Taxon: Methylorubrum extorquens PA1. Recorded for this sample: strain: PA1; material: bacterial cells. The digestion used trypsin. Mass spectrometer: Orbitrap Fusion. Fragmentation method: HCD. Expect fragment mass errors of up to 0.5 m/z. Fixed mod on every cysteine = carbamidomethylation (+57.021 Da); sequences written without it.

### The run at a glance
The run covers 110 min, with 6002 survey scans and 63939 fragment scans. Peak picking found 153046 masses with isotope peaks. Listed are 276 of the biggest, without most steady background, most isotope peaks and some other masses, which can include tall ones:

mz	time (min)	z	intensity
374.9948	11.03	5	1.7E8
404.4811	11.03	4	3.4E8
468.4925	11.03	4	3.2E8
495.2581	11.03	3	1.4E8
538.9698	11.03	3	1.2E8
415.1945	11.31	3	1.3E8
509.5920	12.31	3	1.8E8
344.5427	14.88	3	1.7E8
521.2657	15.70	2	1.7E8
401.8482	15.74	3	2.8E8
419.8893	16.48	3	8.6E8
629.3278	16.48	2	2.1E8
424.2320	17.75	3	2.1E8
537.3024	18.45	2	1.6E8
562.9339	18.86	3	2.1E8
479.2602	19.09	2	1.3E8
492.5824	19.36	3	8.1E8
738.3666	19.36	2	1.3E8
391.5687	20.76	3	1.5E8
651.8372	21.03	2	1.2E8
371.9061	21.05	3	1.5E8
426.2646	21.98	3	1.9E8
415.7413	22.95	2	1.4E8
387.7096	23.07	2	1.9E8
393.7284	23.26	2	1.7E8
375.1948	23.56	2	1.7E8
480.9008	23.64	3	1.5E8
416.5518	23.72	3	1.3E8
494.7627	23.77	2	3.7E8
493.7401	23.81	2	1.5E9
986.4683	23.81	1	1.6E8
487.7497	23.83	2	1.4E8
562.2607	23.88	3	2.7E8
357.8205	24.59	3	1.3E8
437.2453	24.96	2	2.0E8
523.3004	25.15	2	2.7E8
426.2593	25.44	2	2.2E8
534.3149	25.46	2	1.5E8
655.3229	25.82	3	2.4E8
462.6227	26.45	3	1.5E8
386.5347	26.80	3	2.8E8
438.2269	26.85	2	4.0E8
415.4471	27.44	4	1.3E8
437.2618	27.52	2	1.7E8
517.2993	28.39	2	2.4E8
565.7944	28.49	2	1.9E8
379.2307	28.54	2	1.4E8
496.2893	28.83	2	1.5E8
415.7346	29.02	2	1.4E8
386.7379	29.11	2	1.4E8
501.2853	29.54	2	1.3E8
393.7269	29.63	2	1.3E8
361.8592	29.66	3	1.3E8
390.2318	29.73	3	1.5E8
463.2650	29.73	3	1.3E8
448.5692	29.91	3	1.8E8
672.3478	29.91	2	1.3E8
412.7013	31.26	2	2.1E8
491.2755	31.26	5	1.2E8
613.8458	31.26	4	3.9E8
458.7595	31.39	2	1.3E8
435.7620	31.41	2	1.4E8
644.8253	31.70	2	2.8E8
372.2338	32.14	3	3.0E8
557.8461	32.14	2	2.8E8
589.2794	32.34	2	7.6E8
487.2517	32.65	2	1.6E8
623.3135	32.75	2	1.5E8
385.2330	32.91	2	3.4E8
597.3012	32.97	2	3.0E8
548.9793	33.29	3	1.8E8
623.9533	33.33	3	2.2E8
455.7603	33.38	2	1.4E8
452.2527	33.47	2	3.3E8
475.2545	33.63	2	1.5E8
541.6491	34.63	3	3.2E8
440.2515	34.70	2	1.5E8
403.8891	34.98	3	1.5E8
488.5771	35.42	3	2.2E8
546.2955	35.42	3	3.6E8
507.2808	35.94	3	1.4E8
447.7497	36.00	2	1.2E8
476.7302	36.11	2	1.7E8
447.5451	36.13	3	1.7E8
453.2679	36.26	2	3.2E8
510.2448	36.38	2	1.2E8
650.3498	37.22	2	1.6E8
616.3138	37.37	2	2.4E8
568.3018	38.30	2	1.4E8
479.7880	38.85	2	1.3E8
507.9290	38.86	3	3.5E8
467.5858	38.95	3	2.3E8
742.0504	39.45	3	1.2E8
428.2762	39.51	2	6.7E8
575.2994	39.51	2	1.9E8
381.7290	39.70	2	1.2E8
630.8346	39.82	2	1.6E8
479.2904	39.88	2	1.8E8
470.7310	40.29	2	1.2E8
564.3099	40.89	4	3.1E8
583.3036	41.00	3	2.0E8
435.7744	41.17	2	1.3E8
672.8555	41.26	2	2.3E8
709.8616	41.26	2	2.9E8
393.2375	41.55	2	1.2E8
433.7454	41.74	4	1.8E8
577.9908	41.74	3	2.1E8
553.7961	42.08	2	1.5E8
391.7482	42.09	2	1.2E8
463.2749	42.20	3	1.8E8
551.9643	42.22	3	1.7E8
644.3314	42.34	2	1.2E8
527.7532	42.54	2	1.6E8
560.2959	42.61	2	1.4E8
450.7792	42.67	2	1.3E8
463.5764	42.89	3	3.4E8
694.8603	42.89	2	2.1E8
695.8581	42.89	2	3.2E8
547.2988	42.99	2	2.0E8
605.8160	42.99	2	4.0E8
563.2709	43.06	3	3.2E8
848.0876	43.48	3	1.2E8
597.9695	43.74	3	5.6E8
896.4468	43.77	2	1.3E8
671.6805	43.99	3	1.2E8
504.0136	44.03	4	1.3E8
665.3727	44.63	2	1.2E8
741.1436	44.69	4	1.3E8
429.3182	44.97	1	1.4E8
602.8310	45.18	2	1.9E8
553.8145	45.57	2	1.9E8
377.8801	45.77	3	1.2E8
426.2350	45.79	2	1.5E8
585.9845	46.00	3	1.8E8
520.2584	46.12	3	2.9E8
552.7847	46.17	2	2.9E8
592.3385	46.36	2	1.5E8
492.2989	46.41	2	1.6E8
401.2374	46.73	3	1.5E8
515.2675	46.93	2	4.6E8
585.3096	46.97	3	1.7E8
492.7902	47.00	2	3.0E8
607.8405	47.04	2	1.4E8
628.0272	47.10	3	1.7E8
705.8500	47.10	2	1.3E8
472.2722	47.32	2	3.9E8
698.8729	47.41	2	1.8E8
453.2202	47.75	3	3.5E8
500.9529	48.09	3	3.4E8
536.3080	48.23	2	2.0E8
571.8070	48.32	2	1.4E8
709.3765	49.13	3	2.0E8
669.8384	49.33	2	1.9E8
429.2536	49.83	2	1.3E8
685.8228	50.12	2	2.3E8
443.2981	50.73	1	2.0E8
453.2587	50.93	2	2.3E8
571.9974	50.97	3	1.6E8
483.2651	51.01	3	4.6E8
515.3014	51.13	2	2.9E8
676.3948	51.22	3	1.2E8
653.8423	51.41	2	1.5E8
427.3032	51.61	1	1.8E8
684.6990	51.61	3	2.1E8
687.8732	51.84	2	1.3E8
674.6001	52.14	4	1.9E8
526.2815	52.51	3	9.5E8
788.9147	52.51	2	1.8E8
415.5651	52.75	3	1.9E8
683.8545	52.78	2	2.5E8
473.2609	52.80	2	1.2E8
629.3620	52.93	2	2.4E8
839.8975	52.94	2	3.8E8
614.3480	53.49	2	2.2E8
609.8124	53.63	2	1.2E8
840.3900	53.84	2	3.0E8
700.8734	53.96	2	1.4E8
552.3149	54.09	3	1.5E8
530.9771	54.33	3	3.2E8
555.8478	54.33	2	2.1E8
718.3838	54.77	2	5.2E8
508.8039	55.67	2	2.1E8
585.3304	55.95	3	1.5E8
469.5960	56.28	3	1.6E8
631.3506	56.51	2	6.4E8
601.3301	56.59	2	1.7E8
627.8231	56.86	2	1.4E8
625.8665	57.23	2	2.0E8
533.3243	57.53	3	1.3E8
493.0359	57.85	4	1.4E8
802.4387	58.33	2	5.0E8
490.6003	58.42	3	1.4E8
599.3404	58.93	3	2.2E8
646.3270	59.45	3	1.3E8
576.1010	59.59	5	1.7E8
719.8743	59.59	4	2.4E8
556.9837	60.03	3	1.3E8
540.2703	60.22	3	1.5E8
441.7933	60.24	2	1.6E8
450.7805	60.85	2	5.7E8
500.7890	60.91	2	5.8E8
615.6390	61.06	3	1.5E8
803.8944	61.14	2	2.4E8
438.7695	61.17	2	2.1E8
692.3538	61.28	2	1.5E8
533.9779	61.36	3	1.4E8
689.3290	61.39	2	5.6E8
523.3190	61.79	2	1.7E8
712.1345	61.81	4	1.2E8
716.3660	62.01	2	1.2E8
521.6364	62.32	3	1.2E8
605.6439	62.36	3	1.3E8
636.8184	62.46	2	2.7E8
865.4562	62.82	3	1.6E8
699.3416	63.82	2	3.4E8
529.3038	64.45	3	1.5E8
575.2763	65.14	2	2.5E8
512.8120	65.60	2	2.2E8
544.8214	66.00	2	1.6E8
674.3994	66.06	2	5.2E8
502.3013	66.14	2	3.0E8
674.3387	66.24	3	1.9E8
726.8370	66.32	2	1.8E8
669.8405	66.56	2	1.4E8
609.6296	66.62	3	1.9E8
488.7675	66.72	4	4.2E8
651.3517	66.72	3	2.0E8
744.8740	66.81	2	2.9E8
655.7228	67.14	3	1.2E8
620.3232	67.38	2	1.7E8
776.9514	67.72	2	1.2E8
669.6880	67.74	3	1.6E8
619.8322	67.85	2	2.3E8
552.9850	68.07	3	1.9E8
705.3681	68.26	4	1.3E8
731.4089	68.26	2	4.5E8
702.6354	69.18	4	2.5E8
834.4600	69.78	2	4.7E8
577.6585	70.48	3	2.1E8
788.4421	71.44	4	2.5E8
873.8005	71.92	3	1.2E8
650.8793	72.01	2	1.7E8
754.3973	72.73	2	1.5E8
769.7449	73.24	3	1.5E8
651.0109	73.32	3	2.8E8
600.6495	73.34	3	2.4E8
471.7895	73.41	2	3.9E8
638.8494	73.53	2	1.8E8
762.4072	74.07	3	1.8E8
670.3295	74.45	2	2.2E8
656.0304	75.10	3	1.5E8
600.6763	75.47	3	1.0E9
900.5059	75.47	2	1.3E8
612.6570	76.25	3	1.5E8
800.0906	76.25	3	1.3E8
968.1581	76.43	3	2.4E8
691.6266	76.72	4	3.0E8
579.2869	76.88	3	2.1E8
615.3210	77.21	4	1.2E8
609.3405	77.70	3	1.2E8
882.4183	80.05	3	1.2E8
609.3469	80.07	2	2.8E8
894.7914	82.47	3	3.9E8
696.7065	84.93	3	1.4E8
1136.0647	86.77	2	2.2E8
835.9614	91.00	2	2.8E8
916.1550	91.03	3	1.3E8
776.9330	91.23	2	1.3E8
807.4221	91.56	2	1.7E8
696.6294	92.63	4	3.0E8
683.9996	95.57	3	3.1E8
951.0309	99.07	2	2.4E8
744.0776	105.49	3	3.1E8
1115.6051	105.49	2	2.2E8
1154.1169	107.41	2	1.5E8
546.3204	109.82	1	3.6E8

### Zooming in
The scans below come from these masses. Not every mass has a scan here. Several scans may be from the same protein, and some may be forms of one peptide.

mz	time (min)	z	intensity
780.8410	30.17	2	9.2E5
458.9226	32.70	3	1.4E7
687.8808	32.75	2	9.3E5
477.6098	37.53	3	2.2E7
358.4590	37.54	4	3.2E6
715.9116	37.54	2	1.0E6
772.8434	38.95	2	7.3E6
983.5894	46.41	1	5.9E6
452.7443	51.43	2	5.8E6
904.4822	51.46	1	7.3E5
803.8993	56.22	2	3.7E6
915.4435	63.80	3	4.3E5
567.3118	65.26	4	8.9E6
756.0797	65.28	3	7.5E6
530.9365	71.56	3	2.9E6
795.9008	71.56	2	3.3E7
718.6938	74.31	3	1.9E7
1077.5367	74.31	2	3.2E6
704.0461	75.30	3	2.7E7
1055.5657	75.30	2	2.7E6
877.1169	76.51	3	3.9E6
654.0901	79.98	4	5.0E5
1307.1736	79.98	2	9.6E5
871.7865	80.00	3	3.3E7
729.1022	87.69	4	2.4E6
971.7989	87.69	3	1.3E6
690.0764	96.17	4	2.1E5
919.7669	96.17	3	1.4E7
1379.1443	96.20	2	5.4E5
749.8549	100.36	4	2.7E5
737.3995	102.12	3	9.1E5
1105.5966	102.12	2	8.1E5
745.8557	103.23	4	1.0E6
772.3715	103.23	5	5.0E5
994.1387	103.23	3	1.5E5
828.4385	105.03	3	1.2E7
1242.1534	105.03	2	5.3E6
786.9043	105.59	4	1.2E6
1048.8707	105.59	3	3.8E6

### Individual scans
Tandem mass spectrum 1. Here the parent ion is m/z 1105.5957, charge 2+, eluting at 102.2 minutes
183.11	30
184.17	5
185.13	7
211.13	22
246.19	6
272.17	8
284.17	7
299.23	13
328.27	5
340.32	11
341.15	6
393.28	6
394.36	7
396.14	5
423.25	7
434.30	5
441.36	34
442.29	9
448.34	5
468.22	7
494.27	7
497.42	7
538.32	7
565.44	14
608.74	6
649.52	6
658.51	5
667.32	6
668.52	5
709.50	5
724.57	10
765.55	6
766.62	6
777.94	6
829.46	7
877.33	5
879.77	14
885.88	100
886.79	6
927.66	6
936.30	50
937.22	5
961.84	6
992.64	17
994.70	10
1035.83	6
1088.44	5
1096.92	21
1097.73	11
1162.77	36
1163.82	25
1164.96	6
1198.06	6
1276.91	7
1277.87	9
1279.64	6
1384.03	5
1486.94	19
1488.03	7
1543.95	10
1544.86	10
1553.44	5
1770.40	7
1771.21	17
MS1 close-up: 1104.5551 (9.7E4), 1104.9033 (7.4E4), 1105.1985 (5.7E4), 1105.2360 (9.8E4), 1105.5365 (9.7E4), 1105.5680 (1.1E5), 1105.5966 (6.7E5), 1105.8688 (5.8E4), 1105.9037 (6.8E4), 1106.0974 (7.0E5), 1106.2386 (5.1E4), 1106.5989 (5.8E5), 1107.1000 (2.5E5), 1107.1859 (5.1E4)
Interpreted peaks: 246.19 -> y2, 393.28 -> y3, 494.27 -> y4, 565.44 -> y5, 765.55 -> y7, 879.77 -> y8, 992.64 -> y9, 1162.77 -> y11, 1486.94 -> y14, 1543.95 -> y15, 885.88 -> y17 2+, 936.30 -> y18 2+, 211.13 -> b2, 340.32 -> b3, 441.36 -> b4, 538.32 -> b5, 667.32 -> b6, 724.57 -> b7, 423.25 -> b4-H2O, 649.52 -> b6-H2O, 1096.92 -> p-H2O 2+, 442.29 -> b4 isotope, 1163.82 -> y11 isotope, 1488.03 -> y14 isotope, 1544.86 -> y15 isotope
Putative peptide: PIETPEGPNIGLINSLATFAR
P(correct): 0.99
From: DNA-directed RNA polymerase subunit beta (rpoB, A9W8N8, Methylorubrum extorquens)

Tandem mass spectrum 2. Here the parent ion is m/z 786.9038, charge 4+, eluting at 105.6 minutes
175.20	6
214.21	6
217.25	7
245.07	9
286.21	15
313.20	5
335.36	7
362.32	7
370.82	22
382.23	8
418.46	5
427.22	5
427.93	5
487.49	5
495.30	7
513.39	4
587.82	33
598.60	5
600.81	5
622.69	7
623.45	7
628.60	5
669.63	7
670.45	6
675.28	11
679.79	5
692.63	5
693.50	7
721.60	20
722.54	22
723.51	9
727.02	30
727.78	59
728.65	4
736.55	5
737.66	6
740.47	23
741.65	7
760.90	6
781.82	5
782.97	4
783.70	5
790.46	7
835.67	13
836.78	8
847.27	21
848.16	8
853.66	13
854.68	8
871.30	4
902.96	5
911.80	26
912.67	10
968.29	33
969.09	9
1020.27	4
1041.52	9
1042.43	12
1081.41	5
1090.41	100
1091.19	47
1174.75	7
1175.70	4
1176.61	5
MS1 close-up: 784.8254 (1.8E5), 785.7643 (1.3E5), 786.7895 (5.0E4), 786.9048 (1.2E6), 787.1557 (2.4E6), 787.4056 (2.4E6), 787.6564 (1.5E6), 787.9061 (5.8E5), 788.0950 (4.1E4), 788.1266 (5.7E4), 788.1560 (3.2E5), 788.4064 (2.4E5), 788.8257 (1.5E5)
Interpreted peaks: 175.20 -> y1, 847.27 -> y15 2+, 911.80 -> y16 2+, 968.29 -> y17 2+, 1041.52 -> y18 2+, 1090.41 -> y19 2+, 740.47 -> b8, 370.82 -> b8 2+, 853.66 -> b9, 286.21 -> y2-NH3, 722.54 -> b8-H2O, 835.67 -> b9-H2O, 214.21 -> a2, 313.20 -> a3, 675.28 -> y6-NH3 or y12 2+, 727.02 -> b14 2+ or y19 3+, 723.51 -> b8-H2O isotope, 741.65 -> b8 isotope, 836.78 -> b9-H2O isotope, 854.68 -> b9 isotope
Putative peptide: QLVSVAAALIPFLENDDANRALMGSNMQR
P(correct): 0.99
From: DNA-directed RNA polymerase subunit beta (rpoB, A9W8N8, Methylorubrum extorquens)

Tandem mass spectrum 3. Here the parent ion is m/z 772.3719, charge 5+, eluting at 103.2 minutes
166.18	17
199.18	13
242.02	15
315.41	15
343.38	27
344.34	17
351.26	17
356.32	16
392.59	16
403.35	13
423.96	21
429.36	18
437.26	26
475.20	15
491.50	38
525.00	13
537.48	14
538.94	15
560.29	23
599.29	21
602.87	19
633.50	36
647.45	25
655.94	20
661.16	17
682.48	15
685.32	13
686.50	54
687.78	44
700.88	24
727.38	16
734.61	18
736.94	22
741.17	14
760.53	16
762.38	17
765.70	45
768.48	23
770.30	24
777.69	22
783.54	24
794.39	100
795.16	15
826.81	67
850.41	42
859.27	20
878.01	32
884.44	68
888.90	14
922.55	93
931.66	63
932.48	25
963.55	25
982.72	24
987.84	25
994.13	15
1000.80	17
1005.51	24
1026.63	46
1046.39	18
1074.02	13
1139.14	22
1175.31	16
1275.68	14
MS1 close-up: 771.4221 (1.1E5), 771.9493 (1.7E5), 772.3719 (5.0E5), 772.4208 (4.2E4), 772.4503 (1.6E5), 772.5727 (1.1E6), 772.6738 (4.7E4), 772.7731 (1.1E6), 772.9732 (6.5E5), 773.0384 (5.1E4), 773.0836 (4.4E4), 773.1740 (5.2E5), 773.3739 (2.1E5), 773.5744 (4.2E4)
Interpreted peaks: 166.18 -> y3 2+, 931.66 -> y16 2+, 1139.14 -> y19 2+, 826.81 -> y21 3+, 850.41 -> y22 3+, 403.35 -> b3, 686.50 -> b6, 491.50 -> b9 2+, 655.94 -> b12 2+, 963.55 -> b9-H2O, 783.54 -> b7 or y20 3+
Putative peptide: VM[Oxidation]RPGEPPTLDTAEAMFHSLFFDSERYDLSAVGR
P(correct): 0.90
From: DNA-directed RNA polymerase subunit beta (rpoB, A9W8N8, Methylorubrum extorquens)

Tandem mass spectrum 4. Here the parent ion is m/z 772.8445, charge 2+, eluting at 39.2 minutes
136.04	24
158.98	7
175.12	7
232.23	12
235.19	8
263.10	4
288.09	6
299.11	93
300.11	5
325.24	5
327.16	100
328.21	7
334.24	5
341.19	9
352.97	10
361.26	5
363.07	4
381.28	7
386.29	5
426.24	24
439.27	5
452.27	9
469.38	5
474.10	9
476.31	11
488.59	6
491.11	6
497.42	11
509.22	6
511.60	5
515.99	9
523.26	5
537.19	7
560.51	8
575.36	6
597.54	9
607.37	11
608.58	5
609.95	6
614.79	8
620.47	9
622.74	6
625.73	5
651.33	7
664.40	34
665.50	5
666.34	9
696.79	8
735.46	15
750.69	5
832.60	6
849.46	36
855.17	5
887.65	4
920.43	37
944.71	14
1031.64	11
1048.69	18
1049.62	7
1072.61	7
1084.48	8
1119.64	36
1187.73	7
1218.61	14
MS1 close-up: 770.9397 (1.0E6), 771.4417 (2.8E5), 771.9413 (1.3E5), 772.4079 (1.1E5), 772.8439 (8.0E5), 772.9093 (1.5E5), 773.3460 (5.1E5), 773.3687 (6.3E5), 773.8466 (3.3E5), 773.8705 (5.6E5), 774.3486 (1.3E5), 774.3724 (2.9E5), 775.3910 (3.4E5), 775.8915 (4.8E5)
Interpreted peaks: 175.12 -> y1, 232.23 -> y2, 361.26 -> y3, 476.31 -> y4, 664.40 -> y6, 735.46 -> y7, 849.46 -> y8, 920.43 -> y9, 1048.69 -> y10, 1119.64 -> y11, 560.51 -> y11 2+, 1218.61 -> y12, 609.95 -> y12 2+, 327.16 -> b2, 426.24 -> b3, 497.42 -> b4, 515.99 -> y10-H2O 2+, 299.11 -> a2, 469.38 -> a4, 597.54 -> a5, 607.37 -> y5 or b5-H2O, 665.50 -> y6 isotope, 1049.62 -> y10 isotope
Putative peptide: YYVAQANAGMDEGR
P(correct): 0.99
From: DNA-directed RNA polymerase subunit beta (rpoB, A9W8N8, Methylorubrum extorquens)

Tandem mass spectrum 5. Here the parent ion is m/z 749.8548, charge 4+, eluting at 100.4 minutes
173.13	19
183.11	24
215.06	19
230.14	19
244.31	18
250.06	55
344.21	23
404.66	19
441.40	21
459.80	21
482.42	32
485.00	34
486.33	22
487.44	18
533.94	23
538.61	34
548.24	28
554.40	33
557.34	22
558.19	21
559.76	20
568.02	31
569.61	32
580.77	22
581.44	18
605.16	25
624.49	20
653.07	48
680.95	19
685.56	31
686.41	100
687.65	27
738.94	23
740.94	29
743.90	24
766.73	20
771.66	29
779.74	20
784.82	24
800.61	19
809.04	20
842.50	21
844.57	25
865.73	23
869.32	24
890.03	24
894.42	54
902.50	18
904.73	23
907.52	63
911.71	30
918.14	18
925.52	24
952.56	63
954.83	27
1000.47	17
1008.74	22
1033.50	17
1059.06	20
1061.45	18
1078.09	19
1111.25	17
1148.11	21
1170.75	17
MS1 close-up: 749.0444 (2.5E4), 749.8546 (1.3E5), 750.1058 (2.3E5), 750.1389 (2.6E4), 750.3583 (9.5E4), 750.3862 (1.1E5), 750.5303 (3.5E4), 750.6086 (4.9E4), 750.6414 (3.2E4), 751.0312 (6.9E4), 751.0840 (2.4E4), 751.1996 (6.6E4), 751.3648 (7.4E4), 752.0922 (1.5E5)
Interpreted peaks: 653.07 -> y5, 1000.47 -> y8, 569.61 -> y9 2+, 743.90 -> y12 2+, 894.42 -> y15 2+, 1008.74 -> y17 2+, 1059.06 -> y18 2+, 738.94 -> y19 3+, 865.73 -> y23 3+, 557.34 -> b5, 686.41 -> b6, 1033.50 -> b19-H2O 2+
Putative peptide: VM[Oxidation]RPGEPPTLDTAEAMFHSLFFDSER
P(correct): 0.98
From: DNA-directed RNA polymerase subunit beta (rpoB, A9W8N8, Methylorubrum extorquens)

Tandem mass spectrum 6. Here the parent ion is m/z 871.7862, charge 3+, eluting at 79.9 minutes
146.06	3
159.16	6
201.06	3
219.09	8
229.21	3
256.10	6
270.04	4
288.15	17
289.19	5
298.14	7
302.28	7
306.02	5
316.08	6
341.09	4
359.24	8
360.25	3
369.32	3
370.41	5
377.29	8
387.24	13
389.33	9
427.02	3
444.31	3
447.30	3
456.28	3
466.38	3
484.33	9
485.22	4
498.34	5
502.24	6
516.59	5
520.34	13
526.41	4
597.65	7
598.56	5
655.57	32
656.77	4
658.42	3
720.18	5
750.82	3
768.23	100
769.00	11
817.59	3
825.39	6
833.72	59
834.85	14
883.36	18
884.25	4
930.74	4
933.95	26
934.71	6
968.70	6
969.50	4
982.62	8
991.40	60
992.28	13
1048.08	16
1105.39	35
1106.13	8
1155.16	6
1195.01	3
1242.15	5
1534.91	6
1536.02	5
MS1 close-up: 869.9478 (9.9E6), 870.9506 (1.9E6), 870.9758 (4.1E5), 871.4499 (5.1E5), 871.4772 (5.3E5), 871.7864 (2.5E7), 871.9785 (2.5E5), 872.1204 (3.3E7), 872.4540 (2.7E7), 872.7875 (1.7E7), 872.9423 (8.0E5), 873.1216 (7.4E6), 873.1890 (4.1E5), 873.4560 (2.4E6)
Interpreted peaks: 968.70 -> y10, 1195.01 -> y12, 1534.91 -> y15, 768.23 -> y15 2+, 833.72 -> y16 2+, 883.36 -> y17 2+, 933.95 -> y18 2+, 991.40 -> y19 2+, 1105.39 -> y21 2+, 219.09 -> b2, 306.02 -> b3, 520.34 -> b5, 288.15 -> b3-H2O, 387.24 -> b4-H2O, 502.24 -> b5-H2O, 377.29 -> a4, 655.57 -> y7 or y13 2+, 969.50 -> y10 isotope, 1536.02 -> y15 isotope
Putative peptide: MSSVDIDTVMPQDLINAKPAAAAVR
P(correct): 0.99
From: DNA-directed RNA polymerase subunit beta (rpoB, A9W8N8, Methylorubrum extorquens)

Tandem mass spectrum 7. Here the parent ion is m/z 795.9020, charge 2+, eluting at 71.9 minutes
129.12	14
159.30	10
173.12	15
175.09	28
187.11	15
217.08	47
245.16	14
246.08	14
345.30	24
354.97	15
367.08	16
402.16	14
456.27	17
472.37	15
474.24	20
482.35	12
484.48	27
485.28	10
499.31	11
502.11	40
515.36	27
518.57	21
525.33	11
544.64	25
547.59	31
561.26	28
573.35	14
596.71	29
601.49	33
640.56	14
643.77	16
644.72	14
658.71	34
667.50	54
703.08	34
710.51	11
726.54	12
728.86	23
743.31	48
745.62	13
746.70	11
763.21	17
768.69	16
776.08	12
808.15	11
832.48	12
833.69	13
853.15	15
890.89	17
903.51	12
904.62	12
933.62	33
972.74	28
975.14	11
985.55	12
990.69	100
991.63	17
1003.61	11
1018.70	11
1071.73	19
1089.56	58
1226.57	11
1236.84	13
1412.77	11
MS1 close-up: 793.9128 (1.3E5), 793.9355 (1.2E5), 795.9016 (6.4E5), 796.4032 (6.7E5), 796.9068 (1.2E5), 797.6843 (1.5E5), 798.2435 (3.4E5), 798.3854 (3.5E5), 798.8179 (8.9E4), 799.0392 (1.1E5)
Interpreted peaks: 175.09 -> y1, 345.30 -> y3, 515.36 -> y5, 832.48 -> y8, 933.62 -> y9, 990.69 -> y10, 1089.56 -> y11, 1236.84 -> y12, 667.50 -> y13 2+, 703.08 -> y14 2+, 187.11 -> b2, 502.11 -> b5, 601.49 -> b6, 484.48 -> b5-H2O, 640.56 -> b7-H2O, 159.30 -> a2, 474.24 -> a5, 573.35 -> a6, 658.71 -> y13-H2O 2+ or b7, 485.28 -> b5-H2O isotope, 991.63 -> y10 isotope
Putative peptide: ADAPFVGTGMEAVVAR
P(correct): 0.99
From: DNA-directed RNA polymerase subunit beta (rpoB, A9W8N8, Methylorubrum extorquens)

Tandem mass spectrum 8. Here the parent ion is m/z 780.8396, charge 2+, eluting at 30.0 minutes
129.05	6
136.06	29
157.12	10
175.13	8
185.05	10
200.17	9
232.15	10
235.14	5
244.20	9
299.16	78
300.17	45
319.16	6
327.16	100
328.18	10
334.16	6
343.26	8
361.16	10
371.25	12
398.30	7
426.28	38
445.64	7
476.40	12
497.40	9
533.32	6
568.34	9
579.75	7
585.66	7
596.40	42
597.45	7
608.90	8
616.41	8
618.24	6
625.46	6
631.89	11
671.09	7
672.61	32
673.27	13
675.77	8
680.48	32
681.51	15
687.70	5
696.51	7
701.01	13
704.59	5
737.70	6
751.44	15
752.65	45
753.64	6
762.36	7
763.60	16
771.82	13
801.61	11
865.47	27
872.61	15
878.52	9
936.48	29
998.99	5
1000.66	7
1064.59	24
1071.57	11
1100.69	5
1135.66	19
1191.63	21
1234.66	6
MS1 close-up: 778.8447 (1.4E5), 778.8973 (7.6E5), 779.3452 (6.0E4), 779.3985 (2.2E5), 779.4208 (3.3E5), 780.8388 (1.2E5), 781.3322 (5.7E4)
Against scan 4, the neutral mass is about 15.99 Da heavier. The peaks in common include scan 4's b2, b3, b4, y1, y2, y3 and y4. Shifted by that mass: scan 4's y6 to 680.48, y7 to 751.44, y8 to 865.47, y9 to 936.48, y10 to 1064.59.
Interpreted peaks: 175.13 -> y1, 232.15 -> y2, 361.16 -> y3, 476.40 -> y4, 680.48 -> y6, 751.44 -> y7, 865.47 -> y8, 936.48 -> y9, 1064.59 -> y10, 1135.66 -> y11, 568.34 -> y11 2+, 1234.66 -> y12, 327.16 -> b2, 426.28 -> b3, 497.40 -> b4, 625.46 -> b5, 696.51 -> b6, 343.26 -> y3-H2O, 608.90 -> y12-H2O 2+, 299.16 -> a2, 398.30 -> a3, 771.82 -> p-H2O 2+, 681.51 -> y6 isotope
Putative peptide: YYVAQANAGM[Oxidation]DEGR
P(correct): 0.99
From: DNA-directed RNA polymerase subunit beta (rpoB, A9W8N8, Methylorubrum extorquens)

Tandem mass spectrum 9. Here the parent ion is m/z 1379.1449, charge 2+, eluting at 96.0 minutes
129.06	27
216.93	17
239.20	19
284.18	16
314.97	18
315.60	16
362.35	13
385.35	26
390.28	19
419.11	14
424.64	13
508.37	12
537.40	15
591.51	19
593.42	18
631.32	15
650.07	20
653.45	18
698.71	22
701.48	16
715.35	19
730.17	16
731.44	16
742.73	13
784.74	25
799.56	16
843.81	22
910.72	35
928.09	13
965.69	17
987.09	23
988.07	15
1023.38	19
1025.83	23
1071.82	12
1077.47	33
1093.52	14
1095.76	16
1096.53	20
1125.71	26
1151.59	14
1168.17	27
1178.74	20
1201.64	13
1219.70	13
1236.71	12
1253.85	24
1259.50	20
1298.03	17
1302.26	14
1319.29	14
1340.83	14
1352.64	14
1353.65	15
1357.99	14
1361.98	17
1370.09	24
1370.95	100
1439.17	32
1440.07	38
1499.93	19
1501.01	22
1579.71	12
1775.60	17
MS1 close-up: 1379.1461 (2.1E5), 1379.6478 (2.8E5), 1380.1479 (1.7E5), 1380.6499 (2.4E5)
Interpreted peaks: 385.35 -> y3, 910.72 -> y8, 1125.71 -> y10, 1253.85 -> y11, 1499.93 -> y13, 1095.76 -> y19 2+, 1236.71 -> y11-NH3, 965.69 -> b9-H2O, 1501.01 -> y13 isotope
Putative peptide: EFFGSSQLSQFMDQTNPLSEVTHK
P(correct): 0.90
From: DNA-directed RNA polymerase subunit beta (rpoB, A9W8N8, Methylorubrum extorquens)

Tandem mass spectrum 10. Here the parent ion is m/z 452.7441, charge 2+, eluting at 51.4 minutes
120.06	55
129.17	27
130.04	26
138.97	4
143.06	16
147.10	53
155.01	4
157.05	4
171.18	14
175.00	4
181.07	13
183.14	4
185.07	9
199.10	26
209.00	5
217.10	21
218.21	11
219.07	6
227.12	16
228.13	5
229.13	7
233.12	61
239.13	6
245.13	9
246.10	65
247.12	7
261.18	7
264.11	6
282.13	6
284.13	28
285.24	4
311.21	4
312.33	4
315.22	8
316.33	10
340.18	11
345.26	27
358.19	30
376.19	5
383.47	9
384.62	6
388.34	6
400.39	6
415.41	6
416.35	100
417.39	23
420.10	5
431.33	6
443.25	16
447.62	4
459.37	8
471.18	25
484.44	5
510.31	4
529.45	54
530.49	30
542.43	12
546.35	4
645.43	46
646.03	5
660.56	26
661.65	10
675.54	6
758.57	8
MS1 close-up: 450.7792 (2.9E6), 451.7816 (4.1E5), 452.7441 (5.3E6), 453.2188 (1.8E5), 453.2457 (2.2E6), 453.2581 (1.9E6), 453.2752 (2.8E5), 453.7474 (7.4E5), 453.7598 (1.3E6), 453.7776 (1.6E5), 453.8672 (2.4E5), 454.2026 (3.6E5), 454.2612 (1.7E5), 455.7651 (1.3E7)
Interpreted peaks: 147.10 -> y1, 246.10 -> y2, 345.26 -> y3, 416.35 -> y4, 529.45 -> y5, 660.56 -> y6, 388.34 -> y7 2+, 245.13 -> b2, 376.19 -> b3, 129.17 -> y1-H2O, 229.13 -> y2-NH3, 227.12 -> b2-H2O, 358.19 -> b3-H2O, 471.18 -> b4-H2O, 217.10 -> a2, 417.39 -> y4 isotope, 661.65 -> y6 isotope
Putative peptide: EDMLAVVK
P(correct): 0.99
From: DNA-directed RNA polymerase subunit beta (rpoB, A9W8N8, Methylorubrum extorquens)

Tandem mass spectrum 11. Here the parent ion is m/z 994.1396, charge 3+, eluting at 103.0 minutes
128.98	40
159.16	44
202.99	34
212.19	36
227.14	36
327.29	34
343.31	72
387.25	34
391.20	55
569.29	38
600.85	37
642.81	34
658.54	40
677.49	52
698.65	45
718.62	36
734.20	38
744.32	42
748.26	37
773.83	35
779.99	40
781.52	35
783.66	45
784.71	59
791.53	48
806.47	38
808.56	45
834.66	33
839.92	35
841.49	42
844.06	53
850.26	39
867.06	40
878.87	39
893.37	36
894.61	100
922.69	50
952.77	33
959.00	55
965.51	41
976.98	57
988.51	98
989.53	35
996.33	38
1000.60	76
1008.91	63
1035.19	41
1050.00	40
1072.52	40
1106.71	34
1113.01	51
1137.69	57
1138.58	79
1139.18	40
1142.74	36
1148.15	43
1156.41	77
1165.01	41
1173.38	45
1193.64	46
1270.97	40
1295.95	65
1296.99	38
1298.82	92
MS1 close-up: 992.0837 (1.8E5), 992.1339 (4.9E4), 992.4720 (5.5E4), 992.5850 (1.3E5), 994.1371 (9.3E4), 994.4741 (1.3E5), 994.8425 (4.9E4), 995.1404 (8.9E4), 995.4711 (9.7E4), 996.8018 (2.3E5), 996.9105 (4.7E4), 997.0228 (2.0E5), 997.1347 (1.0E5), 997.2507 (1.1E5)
Compared with scan 5, the neutral mass is about 15.99 Da lighter. The peaks in common include that scan's y8, y15 2+ and y17 2+.
Interpreted peaks: 391.20 -> y3, 1000.60 -> y8, 1137.69 -> y9, 808.56 -> y13 2+, 844.06 -> y14 2+, 894.61 -> y15 2+, 1008.91 -> y17 2+, 1156.41 -> y20 2+, 387.25 -> b3, 965.51 -> b9, 1193.64 -> b11, 748.26 -> b14 2+, 783.66 -> b15 2+, 922.69 -> b17 2+, 1165.01 -> b21 2+, 1295.95 -> b23 2+, 988.51 -> p-H2O 3+
Putative peptide: VMRPGEPPTLDTAEAMFHSLFFDSER
P(correct): 0.99
From: DNA-directed RNA polymerase subunit beta (rpoB, A9W8N8, Methylorubrum extorquens)

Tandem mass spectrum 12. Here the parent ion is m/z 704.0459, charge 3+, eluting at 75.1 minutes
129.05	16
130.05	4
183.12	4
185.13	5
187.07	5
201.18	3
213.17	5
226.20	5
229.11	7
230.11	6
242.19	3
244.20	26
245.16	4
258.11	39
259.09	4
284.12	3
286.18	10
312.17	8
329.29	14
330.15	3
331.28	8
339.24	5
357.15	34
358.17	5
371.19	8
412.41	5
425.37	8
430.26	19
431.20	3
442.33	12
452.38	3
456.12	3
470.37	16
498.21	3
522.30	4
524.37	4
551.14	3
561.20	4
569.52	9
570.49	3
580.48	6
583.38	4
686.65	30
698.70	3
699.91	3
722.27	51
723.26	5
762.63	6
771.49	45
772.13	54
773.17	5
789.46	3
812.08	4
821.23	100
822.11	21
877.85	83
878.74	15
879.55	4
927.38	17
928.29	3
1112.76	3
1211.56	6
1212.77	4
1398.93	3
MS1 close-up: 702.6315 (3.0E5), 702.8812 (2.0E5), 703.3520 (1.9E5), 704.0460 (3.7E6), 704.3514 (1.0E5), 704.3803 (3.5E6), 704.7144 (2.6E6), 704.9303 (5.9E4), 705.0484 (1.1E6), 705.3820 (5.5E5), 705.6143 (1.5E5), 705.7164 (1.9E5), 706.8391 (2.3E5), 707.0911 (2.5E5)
Interpreted peaks: 244.20 -> y2, 331.28 -> y3, 430.26 -> y4, 789.46 -> y7, 580.48 -> y10 2+, 686.65 -> y12 2+, 722.27 -> y13 2+, 771.49 -> y14 2+, 821.23 -> y15 2+, 877.85 -> y16 2+, 927.38 -> y17 2+, 129.05 -> b2, 258.11 -> b3, 357.15 -> b4, 470.37 -> b5, 569.52 -> b6, 226.20 -> y2-H2O, 812.08 -> y15-H2O 2+, 329.29 -> a4, 442.33 -> a5, 358.17 -> b4 isotope, 431.20 -> y4 isotope, 570.49 -> b6 isotope
Putative peptide: AGEVIVVAPDRVDLMDVSPK
P(correct): 0.99
From: DNA-directed RNA polymerase subunit beta (rpoB, A9W8N8, Methylorubrum extorquens)

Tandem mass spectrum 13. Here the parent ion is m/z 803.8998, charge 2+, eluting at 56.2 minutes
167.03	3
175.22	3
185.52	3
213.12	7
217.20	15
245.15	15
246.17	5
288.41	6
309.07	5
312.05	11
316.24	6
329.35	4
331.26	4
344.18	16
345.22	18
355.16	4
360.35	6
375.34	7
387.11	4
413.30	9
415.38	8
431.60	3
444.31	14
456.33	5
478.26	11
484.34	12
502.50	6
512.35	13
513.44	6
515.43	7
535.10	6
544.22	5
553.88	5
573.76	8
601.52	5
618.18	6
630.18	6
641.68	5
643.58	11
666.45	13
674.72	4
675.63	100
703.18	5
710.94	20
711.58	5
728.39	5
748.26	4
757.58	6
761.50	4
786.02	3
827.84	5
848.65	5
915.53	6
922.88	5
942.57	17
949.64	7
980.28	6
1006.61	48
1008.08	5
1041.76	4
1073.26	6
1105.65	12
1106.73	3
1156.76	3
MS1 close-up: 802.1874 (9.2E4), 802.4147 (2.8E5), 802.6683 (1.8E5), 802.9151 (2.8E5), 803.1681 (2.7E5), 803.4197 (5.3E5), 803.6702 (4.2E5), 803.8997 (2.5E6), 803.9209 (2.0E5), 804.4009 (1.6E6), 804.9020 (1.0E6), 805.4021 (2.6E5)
Relative to scan 7, the neutral mass is about 16.00 Da heavier. Shared peaks include that scan's b6, y1, y3 and y5. Shifted by that mass, divided by the ion's charge: that scan's y8 to 848.65, y9 to 949.64, y10 to 1006.61, y11 to 1105.65, y13 2+ to 675.63.
Interpreted peaks: 175.22 -> y1, 345.22 -> y3, 444.31 -> y4, 515.43 -> y5, 848.65 -> y8, 949.64 -> y9, 1006.61 -> y10, 1105.65 -> y11, 675.63 -> y13 2+, 710.94 -> y14 2+, 355.16 -> b4, 601.52 -> b6, 666.45 -> y13-H2O 2+, 484.34 -> b5-H2O, 1106.73 -> y11 isotope
Putative peptide: ADAPFVGTGM[Oxidation]EAVVAR
P(correct): 0.99
From: DNA-directed RNA polymerase subunit beta (rpoB, A9W8N8, Methylorubrum extorquens)

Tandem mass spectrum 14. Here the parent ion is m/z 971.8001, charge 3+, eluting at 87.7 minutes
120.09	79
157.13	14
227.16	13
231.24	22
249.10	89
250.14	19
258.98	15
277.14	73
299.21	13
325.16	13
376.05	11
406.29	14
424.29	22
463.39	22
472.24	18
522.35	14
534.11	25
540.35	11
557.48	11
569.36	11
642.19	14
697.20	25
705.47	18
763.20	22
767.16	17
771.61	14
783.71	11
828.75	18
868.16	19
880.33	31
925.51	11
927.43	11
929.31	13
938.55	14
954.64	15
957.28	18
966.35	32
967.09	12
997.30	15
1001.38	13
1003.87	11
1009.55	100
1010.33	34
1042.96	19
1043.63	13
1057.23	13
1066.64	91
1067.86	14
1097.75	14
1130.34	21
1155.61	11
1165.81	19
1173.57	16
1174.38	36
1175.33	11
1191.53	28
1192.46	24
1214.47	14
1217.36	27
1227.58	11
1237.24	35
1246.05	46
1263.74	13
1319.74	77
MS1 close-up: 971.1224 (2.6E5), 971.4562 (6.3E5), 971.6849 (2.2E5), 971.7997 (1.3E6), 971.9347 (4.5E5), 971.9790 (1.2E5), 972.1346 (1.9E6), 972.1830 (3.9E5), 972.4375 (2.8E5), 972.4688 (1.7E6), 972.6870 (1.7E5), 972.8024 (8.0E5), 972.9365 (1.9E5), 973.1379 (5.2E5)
Interpreted peaks: 1066.64 -> y9, 534.11 -> y9 2+, 705.47 -> y12 2+, 763.20 -> y13 2+, 828.75 -> y14 2+, 1009.55 -> y17 2+, 1130.34 -> y19 2+, 1173.57 -> y20 2+, 1217.36 -> y21 2+, 1246.05 -> y22 2+, 277.14 -> b2, 424.29 -> b3, 157.13 -> y1-H2O, 1263.74 -> y11-H2O, 1057.23 -> y18-H2O 2+, 406.29 -> b3-H2O, 249.10 -> a2, 120.09 -> immonium F
Putative peptide: EFFGSSQLSQFMDQTNPLSEVTHKR
P(correct): 0.99
From: DNA-directed RNA polymerase subunit beta (rpoB, A9W8N8, Methylorubrum extorquens)

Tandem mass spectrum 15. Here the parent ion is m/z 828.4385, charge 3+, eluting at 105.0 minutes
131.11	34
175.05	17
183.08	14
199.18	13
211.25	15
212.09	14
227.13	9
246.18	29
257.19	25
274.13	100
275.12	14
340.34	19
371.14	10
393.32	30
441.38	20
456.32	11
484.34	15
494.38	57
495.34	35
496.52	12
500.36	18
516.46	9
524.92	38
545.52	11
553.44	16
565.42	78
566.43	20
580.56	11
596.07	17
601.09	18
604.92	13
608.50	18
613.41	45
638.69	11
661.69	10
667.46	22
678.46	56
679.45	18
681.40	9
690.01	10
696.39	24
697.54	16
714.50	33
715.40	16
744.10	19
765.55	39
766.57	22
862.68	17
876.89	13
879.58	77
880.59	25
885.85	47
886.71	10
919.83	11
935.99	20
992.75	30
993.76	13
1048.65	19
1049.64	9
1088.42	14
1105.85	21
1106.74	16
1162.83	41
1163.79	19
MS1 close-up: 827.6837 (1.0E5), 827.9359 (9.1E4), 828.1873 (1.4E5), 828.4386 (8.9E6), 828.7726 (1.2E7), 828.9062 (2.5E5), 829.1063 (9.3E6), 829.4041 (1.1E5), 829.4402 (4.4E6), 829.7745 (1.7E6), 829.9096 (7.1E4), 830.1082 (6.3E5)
Relative to scan 1, the neutral mass is about 273.12 Da heavier. Shared peaks include scan 1's y4, y5, y7, y8, y9, y11, y17 2+ and y18 2+. Moved by the same mass: scan 1's b2 to 484.34 (b4 here), b3 to 613.41 (b5 here), b4 to 714.50 (b6 here).
Interpreted peaks: 246.18 -> y2, 393.32 -> y3, 494.38 -> y4, 565.42 -> y5, 678.46 -> y6, 765.55 -> y7, 879.58 -> y8, 992.75 -> y9, 553.44 -> y10 2+, 1162.83 -> y11, 638.69 -> y12 2+, 744.10 -> y14 2+, 885.85 -> y17 2+, 935.99 -> y18 2+, 274.13 -> b2, 371.14 -> b3, 484.34 -> b4, 613.41 -> b5, 714.50 -> b6, 604.92 -> b11 2+, 661.69 -> b12 2+, 690.01 -> b13 2+, 696.39 -> b6-H2O, 596.07 -> b11-H2O 2+, 1105.85 -> y21 2+ or y10, 566.43 -> y5 isotope, 679.45 -> y6 isotope, 715.40 -> b6 isotope, 766.57 -> y7 isotope, 880.59 -> y8 isotope, 993.76 -> y9 isotope, 1163.79 -> y11 isotope
Putative peptide: ICPIETPEGPNIGLINSLATFAR
P(correct): 0.99
From: DNA-directed RNA polymerase subunit beta (rpoB, A9W8N8, Methylorubrum extorquens)

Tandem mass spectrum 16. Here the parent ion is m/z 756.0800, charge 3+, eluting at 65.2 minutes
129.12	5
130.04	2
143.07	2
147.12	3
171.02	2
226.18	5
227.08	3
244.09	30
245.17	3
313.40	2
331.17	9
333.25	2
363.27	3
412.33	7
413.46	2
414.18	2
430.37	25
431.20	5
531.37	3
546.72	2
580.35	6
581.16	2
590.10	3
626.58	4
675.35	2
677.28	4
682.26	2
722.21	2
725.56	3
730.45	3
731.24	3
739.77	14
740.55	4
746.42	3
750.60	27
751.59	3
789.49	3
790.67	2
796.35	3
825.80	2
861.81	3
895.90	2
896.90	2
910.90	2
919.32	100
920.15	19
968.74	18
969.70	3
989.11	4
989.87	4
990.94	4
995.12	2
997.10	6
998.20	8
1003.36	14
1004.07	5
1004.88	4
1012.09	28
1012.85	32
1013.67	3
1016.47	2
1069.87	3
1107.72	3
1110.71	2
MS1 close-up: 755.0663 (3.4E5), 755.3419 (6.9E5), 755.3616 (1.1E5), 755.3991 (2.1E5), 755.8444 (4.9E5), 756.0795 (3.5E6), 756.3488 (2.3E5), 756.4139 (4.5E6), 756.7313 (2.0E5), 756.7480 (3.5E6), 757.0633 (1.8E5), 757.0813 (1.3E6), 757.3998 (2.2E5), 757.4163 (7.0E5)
Against scan 12, the neutral mass is about 156.10 Da heavier. Shared peaks include scan 12's y2, y3, y4, y7 and y10 2+. Shifted by that mass: scan 12's b3 to 414.18 (b4 here), b6 to 725.56 (b7 here).
Interpreted peaks: 147.12 -> y1, 244.09 -> y2, 331.17 -> y3, 430.37 -> y4, 789.49 -> y7, 1003.36 -> y9, 580.35 -> y10 2+, 143.07 -> b3 2+, 414.18 -> b4, 725.56 -> b7, 363.27 -> b7 2+, 1107.72 -> b11, 739.77 -> b14 2+, 919.32 -> b17 2+, 968.74 -> b18 2+, 1012.09 -> b19 2+, 226.18 -> y2-H2O, 412.33 -> y4-H2O, 413.46 -> y4-H2O isotope, 431.20 -> y4 isotope, 790.67 -> y7 isotope
Putative peptide: RAGEVIVVAPDRVDLMDVSPK
P(correct): 0.99
From: DNA-directed RNA polymerase subunit beta (rpoB, A9W8N8, Methylorubrum extorquens)

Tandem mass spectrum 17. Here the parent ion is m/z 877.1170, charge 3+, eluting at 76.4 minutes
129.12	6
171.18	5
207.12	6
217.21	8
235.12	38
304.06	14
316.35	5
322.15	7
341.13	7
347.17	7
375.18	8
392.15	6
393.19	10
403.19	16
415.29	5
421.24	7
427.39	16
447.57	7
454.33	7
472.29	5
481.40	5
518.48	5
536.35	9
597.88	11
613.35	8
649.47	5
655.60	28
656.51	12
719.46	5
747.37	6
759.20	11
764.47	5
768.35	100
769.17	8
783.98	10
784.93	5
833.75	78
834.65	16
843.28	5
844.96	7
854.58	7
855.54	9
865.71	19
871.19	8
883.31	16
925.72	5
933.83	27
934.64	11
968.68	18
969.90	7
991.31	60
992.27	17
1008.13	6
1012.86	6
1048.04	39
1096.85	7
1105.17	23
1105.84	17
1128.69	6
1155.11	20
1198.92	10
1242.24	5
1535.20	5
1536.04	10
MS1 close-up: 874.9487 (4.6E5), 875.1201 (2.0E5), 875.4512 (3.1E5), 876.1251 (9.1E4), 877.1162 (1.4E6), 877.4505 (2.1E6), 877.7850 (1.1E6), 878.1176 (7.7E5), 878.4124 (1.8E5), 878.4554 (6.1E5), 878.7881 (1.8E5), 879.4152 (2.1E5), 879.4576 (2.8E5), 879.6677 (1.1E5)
Against scan 6, the neutral mass is about 15.99 Da heavier. Recurring here: scan 6's y10, y15, y15 2+, y16 2+, y17 2+, y18 2+, y19 2+ and y21 2+. Moved by the same mass: that scan's b2 to 235.12, b3 to 322.15, b5 to 536.35.
Interpreted peaks: 854.58 -> y9, 968.68 -> y10, 597.88 -> y12 2+, 719.46 -> y14 2+, 1535.20 -> y15, 768.35 -> y15 2+, 833.75 -> y16 2+, 883.31 -> y17 2+, 933.83 -> y18 2+, 991.31 -> y19 2+, 1048.04 -> y20 2+, 1105.17 -> y21 2+, 1155.11 -> y22 2+, 235.12 -> b2, 322.15 -> b3, 421.24 -> b4, 536.35 -> b5, 649.47 -> b6, 764.47 -> b7, 865.71 -> b8, 759.20 -> y15-H2O 2+, 217.21 -> b2-H2O, 403.19 -> b4-H2O, 518.48 -> b5-H2O, 207.12 -> a2, 655.60 -> y7 or y13 2+
Putative peptide: M[Oxidation]SSVDIDTVMPQDLINAKPAAAAVR
P(correct): 0.99
From: DNA-directed RNA polymerase subunit beta (rpoB, A9W8N8, Methylorubrum extorquens)

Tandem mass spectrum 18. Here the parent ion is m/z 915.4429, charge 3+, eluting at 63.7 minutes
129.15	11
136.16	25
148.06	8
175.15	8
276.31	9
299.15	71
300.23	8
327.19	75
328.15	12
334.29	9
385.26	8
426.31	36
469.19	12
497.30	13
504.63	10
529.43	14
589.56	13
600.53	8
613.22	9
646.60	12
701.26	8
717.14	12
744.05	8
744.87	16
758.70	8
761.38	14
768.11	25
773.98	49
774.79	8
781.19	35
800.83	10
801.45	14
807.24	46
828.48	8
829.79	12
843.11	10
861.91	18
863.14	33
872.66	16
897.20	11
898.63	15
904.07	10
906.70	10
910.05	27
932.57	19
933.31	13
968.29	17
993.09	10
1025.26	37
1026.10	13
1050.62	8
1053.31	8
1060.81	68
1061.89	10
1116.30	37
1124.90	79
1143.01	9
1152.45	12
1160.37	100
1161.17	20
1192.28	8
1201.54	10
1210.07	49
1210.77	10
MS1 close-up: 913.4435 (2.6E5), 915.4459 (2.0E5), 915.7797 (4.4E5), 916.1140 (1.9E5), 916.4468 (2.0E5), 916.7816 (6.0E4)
Against scan 4, the neutral mass is about 1199.63 Da heavier. Shared peaks include scan 4's b2, b3, b4 and y1. Shifted by that mass, divided by the ion's charge: scan 4's y11 2+ to 1160.37 (y21 2+ here), y12 2+ to 1210.07 (y22 2+ here).
Interpreted peaks: 175.15 -> y1, 646.60 -> y5, 761.38 -> y6, 781.19 -> y13 2+, 904.07 -> y15 2+, 932.57 -> y16 2+, 968.29 -> y17 2+, 1025.26 -> y18 2+, 1060.81 -> y19 2+, 1124.90 -> y20 2+, 1160.37 -> y21 2+, 773.98 -> y21 3+, 1210.07 -> y22 2+, 327.19 -> b2, 426.31 -> b3, 497.30 -> b4, 299.15 -> a2, 136.16 -> immonium Y
Putative peptide: YYVAQANAGMDEGRKLTDDLVVCR
P(correct): 0.99
From: DNA-directed RNA polymerase subunit beta (rpoB, A9W8N8, Methylorubrum extorquens)

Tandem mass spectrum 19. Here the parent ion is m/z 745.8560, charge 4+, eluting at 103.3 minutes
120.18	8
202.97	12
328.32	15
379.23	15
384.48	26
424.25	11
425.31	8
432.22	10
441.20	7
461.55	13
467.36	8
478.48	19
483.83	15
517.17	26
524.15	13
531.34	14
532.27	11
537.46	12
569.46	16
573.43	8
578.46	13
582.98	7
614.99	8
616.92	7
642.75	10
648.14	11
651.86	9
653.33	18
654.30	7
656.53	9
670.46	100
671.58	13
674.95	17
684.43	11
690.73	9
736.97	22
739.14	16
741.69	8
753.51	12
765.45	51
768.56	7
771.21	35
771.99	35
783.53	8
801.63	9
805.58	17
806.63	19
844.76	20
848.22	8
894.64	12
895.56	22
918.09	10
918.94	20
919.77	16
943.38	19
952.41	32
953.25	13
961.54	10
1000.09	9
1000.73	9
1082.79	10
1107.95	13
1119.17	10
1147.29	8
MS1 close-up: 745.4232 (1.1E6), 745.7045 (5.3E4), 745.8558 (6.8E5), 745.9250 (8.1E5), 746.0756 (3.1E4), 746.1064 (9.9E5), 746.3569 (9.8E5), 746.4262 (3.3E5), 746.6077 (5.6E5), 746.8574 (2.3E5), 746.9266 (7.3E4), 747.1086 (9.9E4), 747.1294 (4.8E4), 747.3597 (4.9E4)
Compared with scan 5, the neutral mass is about 16.00 Da lighter. The peaks in common include scan 5's y5, y9 2+ and y15 2+. Shifted by that mass: that scan's b6 to 670.46.
Interpreted peaks: 653.33 -> y5, 569.46 -> y9 2+, 894.64 -> y15 2+, 952.41 -> y16 2+, 1107.95 -> y19 2+, 771.21 -> y20 3+, 670.46 -> b6, 384.48 -> b7 2+, 648.14 -> b12 2+, 783.53 -> b15 2+, 895.56 -> y7-H2O, 467.36 -> b4-NH3, 765.45 -> y20-H2O 3+ or y20-NH3 3+, 741.69 -> p-H2O 4+, 120.18 -> immonium F, 654.30 -> y5 isotope, 671.58 -> b6 isotope
Putative peptide: VMRPGEPPTLDTAEAMFHSLFFDSER
P(correct): 0.90
From: DNA-directed RNA polymerase subunit beta (rpoB, A9W8N8, Methylorubrum extorquens)

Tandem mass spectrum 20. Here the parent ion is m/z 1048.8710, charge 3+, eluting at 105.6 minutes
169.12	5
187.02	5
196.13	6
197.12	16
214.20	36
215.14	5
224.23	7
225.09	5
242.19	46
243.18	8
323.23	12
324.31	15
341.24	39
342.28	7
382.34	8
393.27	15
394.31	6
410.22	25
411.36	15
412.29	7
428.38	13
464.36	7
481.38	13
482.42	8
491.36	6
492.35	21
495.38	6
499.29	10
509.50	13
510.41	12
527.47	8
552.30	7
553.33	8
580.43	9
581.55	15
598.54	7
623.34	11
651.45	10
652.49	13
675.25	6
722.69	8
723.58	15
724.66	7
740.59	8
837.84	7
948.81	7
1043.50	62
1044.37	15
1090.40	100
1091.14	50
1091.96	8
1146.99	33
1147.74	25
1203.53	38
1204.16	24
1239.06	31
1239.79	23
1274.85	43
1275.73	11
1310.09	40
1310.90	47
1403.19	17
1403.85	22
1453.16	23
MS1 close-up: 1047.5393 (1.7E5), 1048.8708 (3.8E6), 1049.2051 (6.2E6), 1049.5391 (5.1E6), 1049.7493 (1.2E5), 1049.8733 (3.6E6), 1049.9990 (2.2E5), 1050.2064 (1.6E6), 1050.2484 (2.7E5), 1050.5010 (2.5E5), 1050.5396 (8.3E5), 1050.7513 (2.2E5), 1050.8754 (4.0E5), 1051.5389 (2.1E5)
Interpreted peaks: 1090.40 -> y19 2+, 1146.99 -> y20 2+, 1203.53 -> y21 2+, 1239.06 -> y22 2+, 1310.09 -> y24 2+, 242.19 -> b2, 341.24 -> b3, 428.38 -> b4, 527.47 -> b5, 598.54 -> b6, 740.59 -> b8, 837.84 -> y15-H2O 2+, 224.23 -> b2-H2O, 323.23 -> b3-H2O, 324.31 -> b3-NH3, 410.22 -> b4-H2O, 580.43 -> b6-H2O, 651.45 -> b7-H2O, 652.49 -> b7-NH3, 214.20 -> a2, 499.29 -> a5, 723.58 -> b8-NH3 or y13-H2O 2+
Putative peptide: QLVSVAAALIPFLENDDANRALMGSNMQR
P(correct): 0.90
From: DNA-directed RNA polymerase subunit beta (rpoB, A9W8N8, Methylorubrum extorquens)

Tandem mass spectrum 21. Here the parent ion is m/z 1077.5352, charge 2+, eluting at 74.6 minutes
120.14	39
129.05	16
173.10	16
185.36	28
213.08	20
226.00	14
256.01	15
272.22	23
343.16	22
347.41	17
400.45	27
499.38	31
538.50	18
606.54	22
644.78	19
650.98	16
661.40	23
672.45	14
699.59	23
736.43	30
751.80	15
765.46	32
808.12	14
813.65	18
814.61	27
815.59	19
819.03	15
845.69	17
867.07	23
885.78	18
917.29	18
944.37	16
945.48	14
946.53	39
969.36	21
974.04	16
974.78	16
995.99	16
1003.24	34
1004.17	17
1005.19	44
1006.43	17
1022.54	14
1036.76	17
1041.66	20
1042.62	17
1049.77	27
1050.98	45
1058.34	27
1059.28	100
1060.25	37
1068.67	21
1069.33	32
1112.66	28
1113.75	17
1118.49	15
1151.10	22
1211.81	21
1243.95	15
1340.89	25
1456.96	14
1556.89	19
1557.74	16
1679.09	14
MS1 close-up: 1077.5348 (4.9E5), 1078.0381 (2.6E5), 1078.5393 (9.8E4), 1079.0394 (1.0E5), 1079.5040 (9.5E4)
Interpreted peaks: 347.41 -> y3, 765.46 -> y7, 1041.66 -> y9, 1112.66 -> y10, 1211.81 -> y11, 606.54 -> y11 2+, 1340.89 -> y12, 1556.89 -> y14, 400.45 -> b4, 499.38 -> b5, 699.59 -> b7, 814.61 -> b8, 1113.75 -> b11, 1679.09 -> b16, 661.40 -> y6-NH3, 1068.67 -> p-H2O 2+, 1557.74 -> y14 isotope
Putative peptide: VKDGVVTDEVAYLSAMEEAK
P(correct): 0.99
From: DNA-directed RNA polymerase subunit beta (rpoB, A9W8N8, Methylorubrum extorquens)

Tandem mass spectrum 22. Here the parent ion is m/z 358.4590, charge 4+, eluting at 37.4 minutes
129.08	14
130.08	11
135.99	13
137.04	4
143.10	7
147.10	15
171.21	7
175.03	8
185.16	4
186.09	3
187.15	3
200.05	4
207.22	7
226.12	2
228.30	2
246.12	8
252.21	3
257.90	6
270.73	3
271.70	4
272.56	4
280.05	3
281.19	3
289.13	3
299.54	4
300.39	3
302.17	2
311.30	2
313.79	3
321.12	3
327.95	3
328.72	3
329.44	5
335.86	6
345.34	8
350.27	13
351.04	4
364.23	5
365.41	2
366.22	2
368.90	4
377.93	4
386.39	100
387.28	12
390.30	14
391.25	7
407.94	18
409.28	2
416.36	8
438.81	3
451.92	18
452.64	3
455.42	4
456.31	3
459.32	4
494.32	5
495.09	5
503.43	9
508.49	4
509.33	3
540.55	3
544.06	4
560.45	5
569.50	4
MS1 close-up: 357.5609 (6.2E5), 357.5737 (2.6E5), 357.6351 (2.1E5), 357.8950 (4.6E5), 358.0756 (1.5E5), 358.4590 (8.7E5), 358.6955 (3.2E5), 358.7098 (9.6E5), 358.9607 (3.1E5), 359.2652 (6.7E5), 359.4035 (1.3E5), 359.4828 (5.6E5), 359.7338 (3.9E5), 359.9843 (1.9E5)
Compared with scan 10, the neutral mass is about 526.33 Da heavier. Recurring here: scan 10's y1, y2, y3 and y4.
Interpreted peaks: 147.10 -> y1, 246.12 -> y2, 345.34 -> y3, 416.36 -> y4, 386.39 -> b6 2+, 451.92 -> b7 2+, 129.08 -> y1-H2O
Putative peptide: TLRREDMLAVVK
P(correct): 0.99
From: DNA-directed RNA polymerase subunit beta (rpoB, A9W8N8, Methylorubrum extorquens)

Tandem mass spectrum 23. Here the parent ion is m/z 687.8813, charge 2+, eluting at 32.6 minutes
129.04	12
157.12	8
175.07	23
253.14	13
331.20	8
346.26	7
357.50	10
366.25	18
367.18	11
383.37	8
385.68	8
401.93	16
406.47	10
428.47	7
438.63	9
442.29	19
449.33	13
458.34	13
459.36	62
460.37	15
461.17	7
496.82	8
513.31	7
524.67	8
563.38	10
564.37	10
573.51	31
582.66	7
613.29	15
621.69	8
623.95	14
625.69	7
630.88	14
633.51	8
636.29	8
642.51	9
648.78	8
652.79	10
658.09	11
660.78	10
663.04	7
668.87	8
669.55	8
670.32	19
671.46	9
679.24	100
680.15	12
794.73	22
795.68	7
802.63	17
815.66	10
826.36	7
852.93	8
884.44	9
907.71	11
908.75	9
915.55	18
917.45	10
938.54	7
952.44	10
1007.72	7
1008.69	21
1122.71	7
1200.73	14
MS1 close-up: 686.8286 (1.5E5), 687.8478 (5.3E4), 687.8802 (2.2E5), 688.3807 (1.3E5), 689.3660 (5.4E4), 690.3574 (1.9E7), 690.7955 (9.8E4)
Interpreted peaks: 175.07 -> y1, 331.20 -> y2, 802.63 -> y6, 401.93 -> y6 2+, 917.45 -> y7, 459.36 -> y7 2+, 623.95 -> y10 2+, 458.34 -> b4, 573.51 -> b5, 884.44 -> b8, 1200.73 -> b10, 157.12 -> y1-H2O, 669.55 -> b6-NH3, 679.24 -> p-H2O 2+
Putative peptide: KLTDDLVVCRR
P(correct): 0.90
From: DNA-directed RNA polymerase subunit beta (rpoB, A9W8N8, Methylorubrum extorquens)

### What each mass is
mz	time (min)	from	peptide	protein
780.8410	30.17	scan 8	YYVAQANAGM[Oxidation]DEGR	rpoB
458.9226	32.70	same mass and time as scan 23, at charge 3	KLTDDLVVCRR	rpoB
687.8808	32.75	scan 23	KLTDDLVVCRR	rpoB
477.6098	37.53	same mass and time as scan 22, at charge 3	TLRREDMLAVVK	rpoB
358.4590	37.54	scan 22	TLRREDMLAVVK	rpoB
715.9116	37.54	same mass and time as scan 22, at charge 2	TLRREDMLAVVK	rpoB
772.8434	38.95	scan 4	YYVAQANAGMDEGR	rpoB
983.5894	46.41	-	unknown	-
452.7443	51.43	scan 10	EDMLAVVK	rpoB
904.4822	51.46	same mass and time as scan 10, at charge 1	EDMLAVVK	rpoB
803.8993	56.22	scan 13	ADAPFVGTGM[Oxidation]EAVVAR	rpoB
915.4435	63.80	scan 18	YYVAQANAGMDEGRKLTDDLVVCR	rpoB
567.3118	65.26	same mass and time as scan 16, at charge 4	RAGEVIVVAPDRVDLMDVSPK	rpoB
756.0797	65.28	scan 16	RAGEVIVVAPDRVDLMDVSPK	rpoB
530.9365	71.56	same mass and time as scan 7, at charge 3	ADAPFVGTGMEAVVAR	rpoB
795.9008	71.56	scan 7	ADAPFVGTGMEAVVAR	rpoB
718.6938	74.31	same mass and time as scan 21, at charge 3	VKDGVVTDEVAYLSAMEEAK	rpoB
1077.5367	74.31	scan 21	VKDGVVTDEVAYLSAMEEAK	rpoB
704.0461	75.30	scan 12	AGEVIVVAPDRVDLMDVSPK	rpoB
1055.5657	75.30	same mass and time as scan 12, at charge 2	AGEVIVVAPDRVDLMDVSPK	rpoB
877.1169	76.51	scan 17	M[Oxidation]SSVDIDTVMPQDLINAKPAAAAVR	rpoB
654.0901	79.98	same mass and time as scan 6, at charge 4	MSSVDIDTVMPQDLINAKPAAAAVR	rpoB
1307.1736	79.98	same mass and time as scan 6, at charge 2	MSSVDIDTVMPQDLINAKPAAAAVR	rpoB
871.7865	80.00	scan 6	MSSVDIDTVMPQDLINAKPAAAAVR	rpoB
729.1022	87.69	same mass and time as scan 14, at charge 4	EFFGSSQLSQFMDQTNPLSEVTHKR	rpoB
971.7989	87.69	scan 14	EFFGSSQLSQFMDQTNPLSEVTHKR	rpoB
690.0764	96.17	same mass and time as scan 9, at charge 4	EFFGSSQLSQFMDQTNPLSEVTHK	rpoB
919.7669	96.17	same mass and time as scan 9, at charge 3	EFFGSSQLSQFMDQTNPLSEVTHK	rpoB
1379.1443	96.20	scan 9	EFFGSSQLSQFMDQTNPLSEVTHK	rpoB
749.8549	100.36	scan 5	VM[Oxidation]RPGEPPTLDTAEAMFHSLFFDSER	rpoB
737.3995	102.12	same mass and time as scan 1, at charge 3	PIETPEGPNIGLINSLATFAR	rpoB
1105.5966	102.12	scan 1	PIETPEGPNIGLINSLATFAR	rpoB
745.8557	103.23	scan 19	VMRPGEPPTLDTAEAMFHSLFFDSER	rpoB
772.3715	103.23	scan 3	VM[Oxidation]RPGEPPTLDTAEAMFHSLFFDSERYDLSAVGR	rpoB
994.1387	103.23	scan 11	VMRPGEPPTLDTAEAMFHSLFFDSER	rpoB
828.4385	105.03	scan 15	ICPIETPEGPNIGLINSLATFAR	rpoB
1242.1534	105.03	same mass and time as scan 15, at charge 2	ICPIETPEGPNIGLINSLATFAR	rpoB
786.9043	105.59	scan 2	QLVSVAAALIPFLENDDANRALMGSNMQR	rpoB
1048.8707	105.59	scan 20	QLVSVAAALIPFLENDDANRALMGSNMQR	rpoB

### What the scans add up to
- Scans 1, 2, 3, 4, 5, 6, 7, 8, 9, 10, 11, 12, 13, 14, 15, 16, 17, 18, 19, 20, 21, 22 and 23: 17 peptides of DNA-directed RNA polymerase subunit beta (rpoB, A9W8N8, Methylorubrum extorquens). These scans cover residues 377-410, 427-438, 487-536, 566-588, 602-695 and 703-718 of its 1376 residues.